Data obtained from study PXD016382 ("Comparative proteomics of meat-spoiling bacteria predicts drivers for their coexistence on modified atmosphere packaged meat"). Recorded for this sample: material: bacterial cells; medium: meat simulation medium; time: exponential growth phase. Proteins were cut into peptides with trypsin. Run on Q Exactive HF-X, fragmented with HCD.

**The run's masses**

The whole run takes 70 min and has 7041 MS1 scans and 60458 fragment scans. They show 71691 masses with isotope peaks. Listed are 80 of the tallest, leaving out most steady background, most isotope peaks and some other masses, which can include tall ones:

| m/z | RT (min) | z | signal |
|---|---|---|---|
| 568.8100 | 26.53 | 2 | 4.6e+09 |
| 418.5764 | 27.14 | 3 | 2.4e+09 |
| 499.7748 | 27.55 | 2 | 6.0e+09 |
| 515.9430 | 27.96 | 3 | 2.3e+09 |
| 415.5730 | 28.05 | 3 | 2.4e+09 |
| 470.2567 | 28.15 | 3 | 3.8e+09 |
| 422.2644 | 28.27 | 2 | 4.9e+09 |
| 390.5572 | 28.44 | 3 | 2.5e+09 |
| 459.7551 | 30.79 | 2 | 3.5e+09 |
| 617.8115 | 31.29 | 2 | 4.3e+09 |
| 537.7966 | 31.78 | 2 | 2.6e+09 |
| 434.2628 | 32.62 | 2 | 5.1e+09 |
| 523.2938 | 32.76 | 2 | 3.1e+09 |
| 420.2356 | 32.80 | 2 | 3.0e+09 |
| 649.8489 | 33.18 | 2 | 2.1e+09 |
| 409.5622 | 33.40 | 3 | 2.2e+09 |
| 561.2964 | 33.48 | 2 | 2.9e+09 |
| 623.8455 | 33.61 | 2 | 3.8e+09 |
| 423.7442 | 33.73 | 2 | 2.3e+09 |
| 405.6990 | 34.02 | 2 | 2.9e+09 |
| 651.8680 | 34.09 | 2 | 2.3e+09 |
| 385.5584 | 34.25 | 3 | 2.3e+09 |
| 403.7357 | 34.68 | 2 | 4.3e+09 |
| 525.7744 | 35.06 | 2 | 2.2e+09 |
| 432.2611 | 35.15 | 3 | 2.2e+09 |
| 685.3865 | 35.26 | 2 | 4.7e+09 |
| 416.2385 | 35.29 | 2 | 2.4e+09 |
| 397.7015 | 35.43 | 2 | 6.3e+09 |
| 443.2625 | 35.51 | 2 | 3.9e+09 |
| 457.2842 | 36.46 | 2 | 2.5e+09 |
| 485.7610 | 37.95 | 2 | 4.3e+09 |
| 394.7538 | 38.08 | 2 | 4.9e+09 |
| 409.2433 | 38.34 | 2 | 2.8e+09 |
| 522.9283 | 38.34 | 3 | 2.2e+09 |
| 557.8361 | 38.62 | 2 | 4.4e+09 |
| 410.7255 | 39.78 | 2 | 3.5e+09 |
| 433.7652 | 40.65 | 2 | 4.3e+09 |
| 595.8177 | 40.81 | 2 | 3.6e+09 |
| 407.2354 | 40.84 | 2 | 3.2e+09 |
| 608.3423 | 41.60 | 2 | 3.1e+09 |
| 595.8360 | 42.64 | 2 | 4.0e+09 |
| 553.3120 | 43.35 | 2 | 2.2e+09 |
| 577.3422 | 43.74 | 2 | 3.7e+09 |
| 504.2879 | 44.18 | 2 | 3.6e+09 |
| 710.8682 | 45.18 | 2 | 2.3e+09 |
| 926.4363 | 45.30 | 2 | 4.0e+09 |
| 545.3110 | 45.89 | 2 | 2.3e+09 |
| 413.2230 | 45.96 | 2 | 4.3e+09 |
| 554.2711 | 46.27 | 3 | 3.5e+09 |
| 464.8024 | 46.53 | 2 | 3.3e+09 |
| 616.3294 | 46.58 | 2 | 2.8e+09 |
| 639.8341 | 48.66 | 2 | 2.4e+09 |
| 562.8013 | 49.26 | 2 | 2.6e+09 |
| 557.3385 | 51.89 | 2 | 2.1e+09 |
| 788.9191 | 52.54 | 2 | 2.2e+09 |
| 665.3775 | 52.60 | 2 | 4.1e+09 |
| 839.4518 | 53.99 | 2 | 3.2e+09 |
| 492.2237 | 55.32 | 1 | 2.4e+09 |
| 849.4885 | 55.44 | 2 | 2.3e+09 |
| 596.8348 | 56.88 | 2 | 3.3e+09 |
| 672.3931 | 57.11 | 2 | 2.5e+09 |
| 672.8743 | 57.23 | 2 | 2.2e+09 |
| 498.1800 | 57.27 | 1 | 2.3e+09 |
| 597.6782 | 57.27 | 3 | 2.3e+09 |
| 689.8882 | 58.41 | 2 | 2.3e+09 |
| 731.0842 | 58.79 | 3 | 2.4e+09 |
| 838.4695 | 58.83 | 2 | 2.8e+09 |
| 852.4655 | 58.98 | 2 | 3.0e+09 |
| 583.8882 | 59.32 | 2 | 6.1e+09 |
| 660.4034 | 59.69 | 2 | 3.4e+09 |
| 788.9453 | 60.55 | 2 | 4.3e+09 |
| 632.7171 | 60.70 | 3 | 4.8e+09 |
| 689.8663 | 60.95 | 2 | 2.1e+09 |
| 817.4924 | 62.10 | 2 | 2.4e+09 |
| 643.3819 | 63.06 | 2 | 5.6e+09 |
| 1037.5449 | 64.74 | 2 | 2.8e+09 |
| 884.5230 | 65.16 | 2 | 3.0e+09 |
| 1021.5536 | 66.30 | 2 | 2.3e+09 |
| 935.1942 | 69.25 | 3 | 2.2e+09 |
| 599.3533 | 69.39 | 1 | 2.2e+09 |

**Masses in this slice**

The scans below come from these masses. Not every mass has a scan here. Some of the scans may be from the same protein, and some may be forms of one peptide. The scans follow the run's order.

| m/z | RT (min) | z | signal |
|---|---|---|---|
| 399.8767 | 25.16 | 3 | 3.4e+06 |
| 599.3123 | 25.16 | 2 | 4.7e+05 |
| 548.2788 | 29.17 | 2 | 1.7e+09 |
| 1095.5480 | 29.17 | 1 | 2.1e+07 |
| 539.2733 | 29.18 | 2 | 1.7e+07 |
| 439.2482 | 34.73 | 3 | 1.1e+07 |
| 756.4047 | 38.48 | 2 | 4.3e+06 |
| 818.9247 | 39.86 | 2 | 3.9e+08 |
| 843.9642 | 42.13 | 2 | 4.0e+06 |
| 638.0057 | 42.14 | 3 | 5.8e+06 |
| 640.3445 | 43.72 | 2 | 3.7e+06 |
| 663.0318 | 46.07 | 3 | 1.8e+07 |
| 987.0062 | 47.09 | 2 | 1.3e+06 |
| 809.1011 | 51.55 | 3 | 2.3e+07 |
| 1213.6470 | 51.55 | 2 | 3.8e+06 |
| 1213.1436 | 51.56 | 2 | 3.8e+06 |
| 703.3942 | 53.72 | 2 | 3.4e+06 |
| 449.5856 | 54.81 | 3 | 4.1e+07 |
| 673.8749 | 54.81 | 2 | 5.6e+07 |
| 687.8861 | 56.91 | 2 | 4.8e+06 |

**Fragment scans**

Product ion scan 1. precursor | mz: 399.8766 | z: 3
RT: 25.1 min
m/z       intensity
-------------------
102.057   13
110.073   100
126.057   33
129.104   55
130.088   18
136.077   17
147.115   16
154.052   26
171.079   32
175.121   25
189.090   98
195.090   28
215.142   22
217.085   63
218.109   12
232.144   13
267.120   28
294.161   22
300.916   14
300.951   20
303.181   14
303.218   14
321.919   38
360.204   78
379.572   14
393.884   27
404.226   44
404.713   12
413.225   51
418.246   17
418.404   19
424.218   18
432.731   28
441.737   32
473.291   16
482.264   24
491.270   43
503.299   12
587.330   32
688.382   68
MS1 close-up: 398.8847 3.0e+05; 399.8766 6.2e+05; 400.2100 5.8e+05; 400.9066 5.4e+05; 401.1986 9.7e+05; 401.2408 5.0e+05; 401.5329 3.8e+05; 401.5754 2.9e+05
Proposed sequence: SEVGHTNIGAGR - secure
Source protein: 2,3-bisphosphoglycerate-independent phosphoglycerate mutase (pgm, A0A2X0R8V4)
Assigned peaks: {"175.121": "y1", "232.144": "y2", "303.181": "y3", "360.204": "y4", "473.291": "y5", "587.330": "y6", "688.382": "y7", "413.225": "y8^2+", "441.737": "y9^2+", "491.270": "y10^2+", "217.085": "b2", "404.226": "y8-18^2+", "404.713": "y8-17^2+", "432.731": "y9-18^2+", "482.264": "y10-18^2+", "189.090": "a2", "195.090": "internal-GH", "294.161": "internal-VGH", "102.057": "Imm-E", "110.073": "Imm-H"}

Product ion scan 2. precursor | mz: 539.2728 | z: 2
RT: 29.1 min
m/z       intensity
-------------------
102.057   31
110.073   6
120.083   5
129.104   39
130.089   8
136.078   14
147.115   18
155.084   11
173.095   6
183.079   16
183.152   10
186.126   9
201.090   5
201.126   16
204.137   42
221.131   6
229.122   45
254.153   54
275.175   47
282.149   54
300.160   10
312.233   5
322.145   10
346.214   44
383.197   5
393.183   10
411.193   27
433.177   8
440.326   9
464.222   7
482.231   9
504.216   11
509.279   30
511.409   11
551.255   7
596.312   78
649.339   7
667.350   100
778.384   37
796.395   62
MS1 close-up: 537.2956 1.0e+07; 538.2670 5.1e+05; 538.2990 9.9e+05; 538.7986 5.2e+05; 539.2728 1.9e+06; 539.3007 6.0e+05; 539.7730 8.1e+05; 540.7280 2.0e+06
Proposed sequence: EAVE[Dehydrated]ASYAAGK - favoured or E[Dehydrated]AVEASYAAGK - outside chance
The fragments leave the site open.
Source protein: 2,3-bisphosphoglycerate-independent phosphoglycerate mutase (pgm, A0A2X0R8V4)
Assigned peaks under the best match: {"147.115": "y1", "204.137": "y2", "275.175": "y3", "346.214": "y4", "509.279": "y5", "596.312": "y6", "667.350": "y7", "778.384": "y8", "201.090": "b2", "300.160": "b3", "411.193": "b4", "482.231": "b5", "129.104": "y1-18", "130.089": "y1-17", "186.126": "y2-18", "649.339": "y7-18", "183.079": "b2-18", "282.149": "b3-18", "393.183": "b4-18", "464.222": "b5-18", "551.255": "b6-18", "102.057": "a1", "173.095": "a2", "383.197": "a4", "322.145": "internal-ASY", "433.177": "internal-E[Dehydrated]ASY", "136.078": "Imm-Y"}

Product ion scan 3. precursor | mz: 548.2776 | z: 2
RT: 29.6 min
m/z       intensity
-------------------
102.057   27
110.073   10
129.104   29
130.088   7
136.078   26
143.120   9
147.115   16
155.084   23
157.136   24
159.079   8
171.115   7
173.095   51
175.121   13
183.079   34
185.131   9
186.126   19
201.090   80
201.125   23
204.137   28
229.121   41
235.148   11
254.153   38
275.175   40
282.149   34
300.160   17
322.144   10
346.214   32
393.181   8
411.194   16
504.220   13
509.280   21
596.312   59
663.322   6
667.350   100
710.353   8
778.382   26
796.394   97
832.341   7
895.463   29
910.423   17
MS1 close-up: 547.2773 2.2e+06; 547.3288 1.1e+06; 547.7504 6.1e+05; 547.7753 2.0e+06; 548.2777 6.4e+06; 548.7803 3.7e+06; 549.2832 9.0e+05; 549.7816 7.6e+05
Proposed sequence: EAVEASYAAGK - secure
Source protein: 2,3-bisphosphoglycerate-independent phosphoglycerate mutase (pgm, A0A2X0R8V4)
Assigned peaks: {"147.115": "y1", "204.137": "y2", "275.175": "y3", "346.214": "y4", "509.280": "y5", "596.312": "y6", "667.350": "y7", "796.394": "y8", "895.463": "y9", "201.090": "b2", "300.160": "b3", "129.104": "y1-18", "130.088": "y1-17", "186.126": "y2-18", "778.382": "y8-18", "183.079": "b2-18", "282.149": "b3-18", "411.194": "b4-18", "102.057": "a1", "173.095": "a2", "143.120": "internal-AV-28", "159.079": "internal-AS", "171.115": "internal-AV", "201.125": "internal-VE-28", "229.121": "internal-VE", "322.144": "internal-ASY", "393.181": "internal-ASYA", "136.078": "Imm-Y"}

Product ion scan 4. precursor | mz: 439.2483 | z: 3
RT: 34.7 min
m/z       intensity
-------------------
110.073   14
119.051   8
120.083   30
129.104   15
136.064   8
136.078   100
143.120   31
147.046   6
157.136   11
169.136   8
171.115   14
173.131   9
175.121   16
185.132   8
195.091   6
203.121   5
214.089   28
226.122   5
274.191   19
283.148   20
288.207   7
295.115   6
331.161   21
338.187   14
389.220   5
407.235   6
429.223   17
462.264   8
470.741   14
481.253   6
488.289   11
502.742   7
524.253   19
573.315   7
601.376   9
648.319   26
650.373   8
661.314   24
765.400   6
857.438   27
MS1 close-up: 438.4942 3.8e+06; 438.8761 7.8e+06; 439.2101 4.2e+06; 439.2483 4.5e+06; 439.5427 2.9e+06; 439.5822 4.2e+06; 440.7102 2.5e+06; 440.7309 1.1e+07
Proposed sequence: AVALANKPNFDR - favoured
Source protein: 2,3-bisphosphoglycerate-independent phosphoglycerate mutase (pgm, A0A2X0R8V4), if the peptide is right
Assigned peaks: {"175.121": "y1", "648.319": "y5", "481.253": "y8^2+", "573.315": "y10^2+", "171.115": "b2", "143.120": "a2", "120.083": "Imm-F"}

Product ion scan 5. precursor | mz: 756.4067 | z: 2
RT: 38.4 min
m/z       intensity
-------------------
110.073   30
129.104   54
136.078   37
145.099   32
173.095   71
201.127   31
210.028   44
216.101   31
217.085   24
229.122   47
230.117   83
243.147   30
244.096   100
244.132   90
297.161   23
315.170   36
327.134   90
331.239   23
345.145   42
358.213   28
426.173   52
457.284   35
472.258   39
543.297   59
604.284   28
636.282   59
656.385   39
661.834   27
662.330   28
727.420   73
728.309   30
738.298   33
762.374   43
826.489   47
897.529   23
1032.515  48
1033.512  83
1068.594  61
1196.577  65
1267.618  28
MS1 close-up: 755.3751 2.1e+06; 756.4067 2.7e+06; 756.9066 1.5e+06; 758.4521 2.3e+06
Proposed sequence: NETVGNAVALANKPN - secure
Source protein: 2,3-bisphosphoglycerate-independent phosphoglycerate mutase (pgm, A0A2X0R8V4)
Assigned peaks: {"230.117": "y2", "358.213": "y3", "472.258": "y4", "543.297": "y5", "656.385": "y6", "727.420": "y7", "826.489": "y8", "897.529": "y9", "1068.594": "y11", "244.096": "b2", "345.145": "b3", "327.134": "b3-18", "216.101": "a2"}

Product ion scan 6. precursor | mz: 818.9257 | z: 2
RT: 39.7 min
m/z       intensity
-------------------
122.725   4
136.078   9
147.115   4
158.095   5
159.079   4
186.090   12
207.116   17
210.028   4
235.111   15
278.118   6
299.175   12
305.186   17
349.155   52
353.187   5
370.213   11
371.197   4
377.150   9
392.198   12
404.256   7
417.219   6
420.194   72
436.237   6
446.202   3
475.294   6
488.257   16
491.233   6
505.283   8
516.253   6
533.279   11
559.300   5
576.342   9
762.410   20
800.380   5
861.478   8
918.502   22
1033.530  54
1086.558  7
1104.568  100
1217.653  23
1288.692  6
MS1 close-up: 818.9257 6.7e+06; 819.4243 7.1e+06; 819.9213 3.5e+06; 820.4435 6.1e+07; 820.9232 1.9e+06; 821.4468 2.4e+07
Proposed sequence: AYNAIAN[Deamidated]GVGETAVSAK - secure
Source protein: 2,3-bisphosphoglycerate-independent phosphoglycerate mutase (pgm, A0A2X0R8V4)
Assigned peaks: {"147.115": "y1", "305.186": "y3", "404.256": "y4", "475.294": "y5", "576.342": "y6", "762.410": "y8", "861.478": "y9", "918.502": "y10", "1033.530": "y11", "1104.568": "y12", "1217.653": "y13", "1288.692": "y14", "235.111": "b2", "349.155": "b3", "420.194": "b4", "533.279": "b5", "1086.558": "y12-18", "516.253": "b5-17", "207.116": "a2", "392.198": "a4", "505.283": "a5", "158.095": "internal-NA-28", "159.079": "internal-SA", "186.090": "internal-NA", "278.118": "internal-YN", "299.175": "internal-NAI", "370.213": "internal-NAIA", "371.197": "internal-AIAN[Deamidated]", "136.078": "Imm-Y"}

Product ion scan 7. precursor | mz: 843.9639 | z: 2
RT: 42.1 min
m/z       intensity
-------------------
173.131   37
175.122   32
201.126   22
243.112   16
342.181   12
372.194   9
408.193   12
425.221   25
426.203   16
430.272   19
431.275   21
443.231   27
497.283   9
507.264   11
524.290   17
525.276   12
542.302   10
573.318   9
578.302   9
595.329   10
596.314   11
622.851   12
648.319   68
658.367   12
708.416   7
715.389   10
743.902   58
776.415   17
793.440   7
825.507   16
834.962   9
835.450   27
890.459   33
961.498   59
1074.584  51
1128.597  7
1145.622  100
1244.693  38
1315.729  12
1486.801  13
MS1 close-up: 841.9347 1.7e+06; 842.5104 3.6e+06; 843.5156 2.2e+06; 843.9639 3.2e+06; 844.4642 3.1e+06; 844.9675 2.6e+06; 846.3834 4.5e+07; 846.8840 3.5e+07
Proposed sequence: TVGNAVALANKPNFDR - secure
Source protein: 2,3-bisphosphoglycerate-independent phosphoglycerate mutase (pgm, A0A2X0R8V4)
Assigned peaks: {"175.122": "y1", "648.319": "y5", "776.415": "y6", "890.459": "y7", "961.498": "y8", "1074.584": "y9", "1145.622": "y10", "573.318": "y10^2+", "1244.693": "y11", "622.851": "y11^2+", "1315.729": "y12", "658.367": "y12^2+", "715.389": "y13^2+", "1486.801": "y14", "743.902": "y14^2+", "793.440": "y15^2+", "201.126": "b2", "372.194": "b4", "443.231": "b5", "542.302": "b6", "1128.597": "y10-17", "425.221": "b5-18", "426.203": "b5-17", "524.290": "b6-18", "525.276": "b6-17", "595.329": "b7-18", "596.314": "b7-17", "708.416": "b8-18", "173.131": "a2", "834.962": "precursor-18^2+", "835.450": "precursor-17^2+", "243.112": "internal-GNA", "342.181": "internal-VGNA"}

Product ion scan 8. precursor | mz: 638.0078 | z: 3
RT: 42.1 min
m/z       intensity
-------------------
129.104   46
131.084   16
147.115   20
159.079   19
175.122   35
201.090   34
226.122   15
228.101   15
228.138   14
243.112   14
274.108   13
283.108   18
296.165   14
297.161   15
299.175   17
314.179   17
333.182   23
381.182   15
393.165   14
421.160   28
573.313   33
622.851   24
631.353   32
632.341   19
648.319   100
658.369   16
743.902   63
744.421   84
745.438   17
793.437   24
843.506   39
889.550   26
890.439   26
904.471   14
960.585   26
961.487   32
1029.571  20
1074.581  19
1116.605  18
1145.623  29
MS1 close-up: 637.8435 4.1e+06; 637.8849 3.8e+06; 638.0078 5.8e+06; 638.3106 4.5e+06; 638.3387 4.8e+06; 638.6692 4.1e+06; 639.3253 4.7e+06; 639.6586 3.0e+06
Relative to scan 7, this peptide measures about 225.09 Da heavier. The two peak together, so the shorter may have broken off the longer in the ion source. Recurring here: that scan's y5, y9, y10, y10^2+, y11^2+, y12^2+, y14^2+ and y15^2+.
Proposed sequence: NET[Dehydrated]VGNAVALANKPNFDR - uncertain or NE[Dehydrated]TVGNAVALANKPNFDR - outside chance
The fragments leave the site open.
Source protein: 2,3-bisphosphoglycerate-independent phosphoglycerate mutase (pgm, A0A2X0R8V4)
Assigned peaks under the best match: {"175.122": "y1", "648.319": "y5", "1074.581": "y9", "1145.623": "y10", "573.313": "y10^2+", "622.851": "y11^2+", "658.369": "y12^2+", "743.902": "y14^2+", "793.437": "y15^2+", "243.112": "internal-GNA", "299.175": "internal-LAN"}

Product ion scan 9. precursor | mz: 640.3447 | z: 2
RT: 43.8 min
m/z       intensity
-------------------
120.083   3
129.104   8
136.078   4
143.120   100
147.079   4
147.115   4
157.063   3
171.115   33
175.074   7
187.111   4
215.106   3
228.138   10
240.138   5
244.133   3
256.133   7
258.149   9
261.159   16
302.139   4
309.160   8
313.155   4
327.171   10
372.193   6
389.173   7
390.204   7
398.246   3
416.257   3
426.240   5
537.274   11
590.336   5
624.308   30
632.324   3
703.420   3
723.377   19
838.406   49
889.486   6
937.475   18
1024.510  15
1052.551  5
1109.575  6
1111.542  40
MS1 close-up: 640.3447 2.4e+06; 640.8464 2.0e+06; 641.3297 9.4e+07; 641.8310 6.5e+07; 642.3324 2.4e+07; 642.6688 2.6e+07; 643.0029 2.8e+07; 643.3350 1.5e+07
Proposed sequence: [Carbamidomethyl]-LGYGEIATVSGR - uncertain
Source protein: 2,3-bisphosphoglycerate-independent phosphoglycerate mutase (pgm, A0A2X0R8V4), if the peptide is right
Assigned peaks: {"590.336": "y6", "703.420": "y7", "889.486": "y9", "1052.551": "y10", "1109.575": "y11", "171.115": "b1", "228.138": "b2", "143.120": "a1", "244.133": "internal-VSG", "136.078": "Imm-Y"}

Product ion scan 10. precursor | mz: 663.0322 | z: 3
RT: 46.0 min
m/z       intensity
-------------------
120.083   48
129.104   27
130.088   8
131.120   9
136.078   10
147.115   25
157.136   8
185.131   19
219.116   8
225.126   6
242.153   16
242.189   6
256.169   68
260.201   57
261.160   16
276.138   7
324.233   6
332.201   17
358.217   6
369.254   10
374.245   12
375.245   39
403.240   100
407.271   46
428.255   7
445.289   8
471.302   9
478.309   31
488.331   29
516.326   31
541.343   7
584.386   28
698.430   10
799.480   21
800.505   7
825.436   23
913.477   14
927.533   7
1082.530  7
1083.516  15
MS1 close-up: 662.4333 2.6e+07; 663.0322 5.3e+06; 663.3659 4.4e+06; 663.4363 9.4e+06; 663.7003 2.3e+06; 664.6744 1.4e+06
Proposed sequence: IDKAIADGEFQTNPILNK - secure
Source protein: 2,3-bisphosphoglycerate-independent phosphoglycerate mutase (pgm, A0A2X0R8V4)
Assigned peaks: {"147.115": "y1", "261.160": "y2", "374.245": "y3", "584.386": "y5", "698.430": "y6", "799.480": "y7", "927.533": "y8", "428.255": "b4", "541.343": "b5", "913.477": "b9", "129.104": "y1-18", "130.088": "y1-17", "256.169": "internal-AIA", "324.233": "internal-PIL", "120.083": "Imm-F"}

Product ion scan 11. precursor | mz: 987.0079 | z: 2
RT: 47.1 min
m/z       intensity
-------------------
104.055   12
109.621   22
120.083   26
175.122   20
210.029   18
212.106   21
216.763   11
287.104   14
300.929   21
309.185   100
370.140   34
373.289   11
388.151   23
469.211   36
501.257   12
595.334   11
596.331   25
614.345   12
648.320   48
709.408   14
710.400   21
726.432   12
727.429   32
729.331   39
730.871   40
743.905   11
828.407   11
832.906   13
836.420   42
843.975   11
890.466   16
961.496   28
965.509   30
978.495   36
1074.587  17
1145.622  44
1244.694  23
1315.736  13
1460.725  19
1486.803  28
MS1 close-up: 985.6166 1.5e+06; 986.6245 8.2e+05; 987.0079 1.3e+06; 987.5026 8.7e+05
Against scan 7, the neutral mass is about 286.09 Da heavier. Recurring here: scan 7's y7, y8, y9, y10, y11, y12, y14 and y14^2+. Shifted by that mass: that scan's b5 to 729.331 (b7 here), b6 to 828.407 (b8 here).
Proposed sequence: [Carbamyl]-NETVGNAVALANKPNFDR - probable
Source protein: 2,3-bisphosphoglycerate-independent phosphoglycerate mutase (pgm, A0A2X0R8V4)
Assigned peaks: {"175.122": "y1", "648.320": "y5", "890.466": "y7", "961.496": "y8", "1074.587": "y9", "1145.622": "y10", "1244.694": "y11", "1315.736": "y12", "1486.803": "y14", "743.905": "y14^2+", "287.104": "b2", "388.151": "b3", "729.331": "b7", "828.407": "b8", "370.140": "b3-18", "469.211": "b4-18", "978.495": "precursor-17^2+", "212.106": "internal-PN", "120.083": "Imm-F"}

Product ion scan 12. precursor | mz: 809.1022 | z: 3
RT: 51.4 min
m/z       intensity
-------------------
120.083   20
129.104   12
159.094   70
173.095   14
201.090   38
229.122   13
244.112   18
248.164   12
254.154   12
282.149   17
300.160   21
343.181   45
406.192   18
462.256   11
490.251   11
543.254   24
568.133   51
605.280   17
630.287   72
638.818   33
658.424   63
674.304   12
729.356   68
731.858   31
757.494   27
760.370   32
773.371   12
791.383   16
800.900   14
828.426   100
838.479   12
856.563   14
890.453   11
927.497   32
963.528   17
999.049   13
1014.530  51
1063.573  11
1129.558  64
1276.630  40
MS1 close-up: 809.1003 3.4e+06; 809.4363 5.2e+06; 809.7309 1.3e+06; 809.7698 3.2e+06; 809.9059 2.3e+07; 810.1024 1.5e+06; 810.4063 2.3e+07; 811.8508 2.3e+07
Proposed sequence: EAVEASYAAGKTDEFVVPTVITK - probable
Source protein: 2,3-bisphosphoglycerate-independent phosphoglycerate mutase (pgm, A0A2X0R8V4)
Assigned peaks: {"248.164": "y2", "658.424": "y6", "757.494": "y7", "856.563": "y8", "838.479": "y16^2+", "963.528": "y18^2+", "999.049": "y19^2+", "1063.573": "y20^2+", "201.090": "b2", "300.160": "b3", "129.104": "y1-18", "282.149": "b3-18", "173.095": "a2", "120.083": "Imm-F"}
Probably co-isolated: VGWFDSVVVSHAC[Carbamidomethyl]R (2+, m/z 809.91): b3 343.181, y3 406.192, b4 490.251, y4 543.254, b5 605.280, y5 630.287, y6 729.356, b7 791.383, y7 828.426, b8 890.453, y8 927.497, y9 1014.530, y10 1129.558, y11 1276.630

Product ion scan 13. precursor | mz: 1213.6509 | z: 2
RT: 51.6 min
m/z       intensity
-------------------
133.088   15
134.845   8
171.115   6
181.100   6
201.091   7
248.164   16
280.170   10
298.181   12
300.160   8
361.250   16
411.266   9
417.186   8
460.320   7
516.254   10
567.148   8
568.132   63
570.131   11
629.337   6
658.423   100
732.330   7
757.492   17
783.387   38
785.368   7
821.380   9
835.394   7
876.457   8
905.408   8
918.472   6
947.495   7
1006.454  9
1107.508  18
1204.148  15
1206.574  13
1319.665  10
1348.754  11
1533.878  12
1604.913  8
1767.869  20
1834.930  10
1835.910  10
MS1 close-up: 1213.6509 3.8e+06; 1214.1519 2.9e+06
Proposed sequence: EAVEASYAAGKTDEFVVPTVITK with an M+1 precursor - secure
Source protein: 2,3-bisphosphoglycerate-independent phosphoglycerate mutase (pgm, A0A2X0R8V4)
Assigned peaks: {"248.164": "y2", "361.250": "y3", "460.320": "y4", "658.423": "y6", "757.492": "y7", "1348.754": "y12", "1533.878": "y14", "1604.913": "y15", "201.091": "b2", "300.160": "b3", "821.380": "b8", "785.368": "b15^2+", "1767.869": "b17", "732.330": "b7-18", "1204.148": "precursor-18^2+", "171.115": "internal-AV", "280.170": "internal-VPT-18", "298.181": "internal-VPT", "411.266": "internal-PTVI"}

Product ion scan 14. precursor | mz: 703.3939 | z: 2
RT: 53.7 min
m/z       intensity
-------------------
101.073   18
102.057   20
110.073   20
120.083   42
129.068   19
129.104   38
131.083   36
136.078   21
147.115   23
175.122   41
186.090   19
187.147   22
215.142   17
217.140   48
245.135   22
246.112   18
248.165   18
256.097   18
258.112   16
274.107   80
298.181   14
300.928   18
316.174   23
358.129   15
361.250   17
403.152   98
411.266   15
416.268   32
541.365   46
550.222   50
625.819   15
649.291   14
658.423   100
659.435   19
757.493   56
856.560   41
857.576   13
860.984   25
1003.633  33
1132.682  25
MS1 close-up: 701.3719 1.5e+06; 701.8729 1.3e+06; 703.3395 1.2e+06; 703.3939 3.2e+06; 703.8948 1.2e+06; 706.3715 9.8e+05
Relative to scan 12, the neutral mass is about 1019.51 Da lighter. Shared peaks include that scan's y2, y6, y7 and y8.
Proposed sequence: [Carbamidomethyl]-TDEFVVPTVITK - favoured
Source protein: 2,3-bisphosphoglycerate-independent phosphoglycerate mutase (pgm, A0A2X0R8V4), if the peptide is right
Assigned peaks: {"147.115": "y1", "248.165": "y2", "361.250": "y3", "658.423": "y6", "757.493": "y7", "856.560": "y8", "1003.633": "y9", "1132.682": "y10", "274.107": "b2", "403.152": "b3", "550.222": "b4", "649.291": "b5", "129.104": "y1-18", "256.097": "b2-18", "131.083": "a1", "246.112": "a2", "187.147": "internal-IT-28", "215.142": "internal-IT", "298.181": "internal-VPT", "411.266": "internal-PTVI", "102.057": "Imm-E", "120.083": "Imm-F"}

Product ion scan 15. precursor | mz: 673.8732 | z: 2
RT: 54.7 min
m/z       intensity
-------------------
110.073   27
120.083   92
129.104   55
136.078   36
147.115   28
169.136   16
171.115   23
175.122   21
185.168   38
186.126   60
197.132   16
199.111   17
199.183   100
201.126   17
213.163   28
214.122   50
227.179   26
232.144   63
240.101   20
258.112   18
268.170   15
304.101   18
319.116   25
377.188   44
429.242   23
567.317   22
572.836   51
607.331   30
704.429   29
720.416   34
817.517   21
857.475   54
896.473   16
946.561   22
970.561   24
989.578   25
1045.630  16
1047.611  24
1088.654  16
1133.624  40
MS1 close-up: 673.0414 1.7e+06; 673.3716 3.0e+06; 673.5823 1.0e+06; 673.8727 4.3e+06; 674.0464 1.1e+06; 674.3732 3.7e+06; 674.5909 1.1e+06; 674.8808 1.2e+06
Proposed sequence: NVYLHLFLDGR - secure
Source protein: 2,3-bisphosphoglycerate-independent phosphoglycerate mutase (pgm, A0A2X0R8V4)
Assigned peaks: {"175.122": "y1", "232.144": "y2", "607.331": "y5", "720.416": "y6", "857.475": "y7", "429.242": "y7^2+", "970.561": "y8", "1133.624": "y9", "567.317": "y9^2+", "214.122": "b2", "377.188": "b3", "186.126": "a2", "110.073": "Imm-H", "120.083": "Imm-F", "136.078": "Imm-Y"}

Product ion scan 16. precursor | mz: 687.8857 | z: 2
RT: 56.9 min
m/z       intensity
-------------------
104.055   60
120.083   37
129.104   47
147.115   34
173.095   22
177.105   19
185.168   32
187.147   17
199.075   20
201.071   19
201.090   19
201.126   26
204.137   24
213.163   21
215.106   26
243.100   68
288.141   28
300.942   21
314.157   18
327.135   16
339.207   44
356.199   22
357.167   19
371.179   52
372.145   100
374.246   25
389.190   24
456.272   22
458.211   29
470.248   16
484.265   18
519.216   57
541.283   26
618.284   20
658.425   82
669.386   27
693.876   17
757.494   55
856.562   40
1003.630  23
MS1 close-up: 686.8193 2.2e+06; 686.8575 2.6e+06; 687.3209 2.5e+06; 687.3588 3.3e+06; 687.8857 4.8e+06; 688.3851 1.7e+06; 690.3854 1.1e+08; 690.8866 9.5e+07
Compared with scan 12, this peptide measures about 1050.53 Da lighter. Shared peaks include scan 12's y6, y7 and y8.
Proposed sequence: [Delta:H(2)C(2)]-TDEFVVPTVITK - probable
Source protein: 2,3-bisphosphoglycerate-independent phosphoglycerate mutase (pgm, A0A2X0R8V4)
Assigned peaks: {"147.115": "y1", "658.425": "y6", "757.494": "y7", "856.562": "y8", "1003.630": "y9", "243.100": "b2", "372.145": "b3", "519.216": "b4", "618.284": "b5", "129.104": "y1-18", "215.106": "a2", "185.168": "internal-VI-28", "201.126": "internal-TV", "213.163": "internal-VI", "120.083": "Imm-F"}

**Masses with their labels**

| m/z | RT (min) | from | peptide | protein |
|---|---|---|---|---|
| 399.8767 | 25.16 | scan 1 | SEVGHTNIGAGR | pgm |
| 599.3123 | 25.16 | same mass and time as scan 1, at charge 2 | SEVGHTNIGAGR | pgm |
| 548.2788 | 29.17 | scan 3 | EAVEASYAAGK | pgm |
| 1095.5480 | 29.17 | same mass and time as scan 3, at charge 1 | EAVEASYAAGK | pgm |
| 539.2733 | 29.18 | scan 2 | EAVE[Dehydrated]ASYAAGK (site uncertain) | pgm |
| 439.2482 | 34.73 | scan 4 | AVALANKPNFDR (uncertain) | pgm, if the peptide is right |
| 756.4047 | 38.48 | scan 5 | NETVGNAVALANKPN | pgm |
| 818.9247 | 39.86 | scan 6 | AYNAIAN[Deamidated]GVGETAVSAK | pgm |
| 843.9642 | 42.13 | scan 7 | TVGNAVALANKPNFDR | pgm |
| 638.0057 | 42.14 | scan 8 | NET[Dehydrated]VGNAVALANKPNFDR (site uncertain) | pgm |
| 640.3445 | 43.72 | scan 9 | [Carbamidomethyl]-LGYGEIATVSGR (only a guess) | pgm, if the peptide is right |
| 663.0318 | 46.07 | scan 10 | IDKAIADGEFQTNPILNK | pgm |
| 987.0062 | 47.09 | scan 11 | [Carbamyl]-NETVGNAVALANKPNFDR | pgm |
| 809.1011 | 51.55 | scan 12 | EAVEASYAAGKTDEFVVPTVITK | pgm |
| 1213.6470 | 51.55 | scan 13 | EAVEASYAAGKTDEFVVPTVITK with an M+1 precursor | pgm |
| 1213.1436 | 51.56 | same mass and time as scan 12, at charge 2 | EAVEASYAAGKTDEFVVPTVITK | pgm |
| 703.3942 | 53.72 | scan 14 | [Carbamidomethyl]-TDEFVVPTVITK (uncertain) | pgm, if the peptide is right |
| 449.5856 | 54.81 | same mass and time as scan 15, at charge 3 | NVYLHLFLDGR | pgm |
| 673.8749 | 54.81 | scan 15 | NVYLHLFLDGR | pgm |
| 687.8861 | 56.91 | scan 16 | [Delta:H(2)C(2)]-TDEFVVPTVITK | pgm |

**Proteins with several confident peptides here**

- Scans 1, 2, 3, 5, 6, 7, 8, 10, 11, 12, 13, 15 and 16: 10 peptides of 2,3-bisphosphoglycerate-independent phosphoglycerate mutase (pgm, A0A2X0R8V4). These scans cover residues 18-35, 62-73, 82-99, 143-153 and 201-240 of its 509 residues. Scans 4, 9 and 14 may belong here too.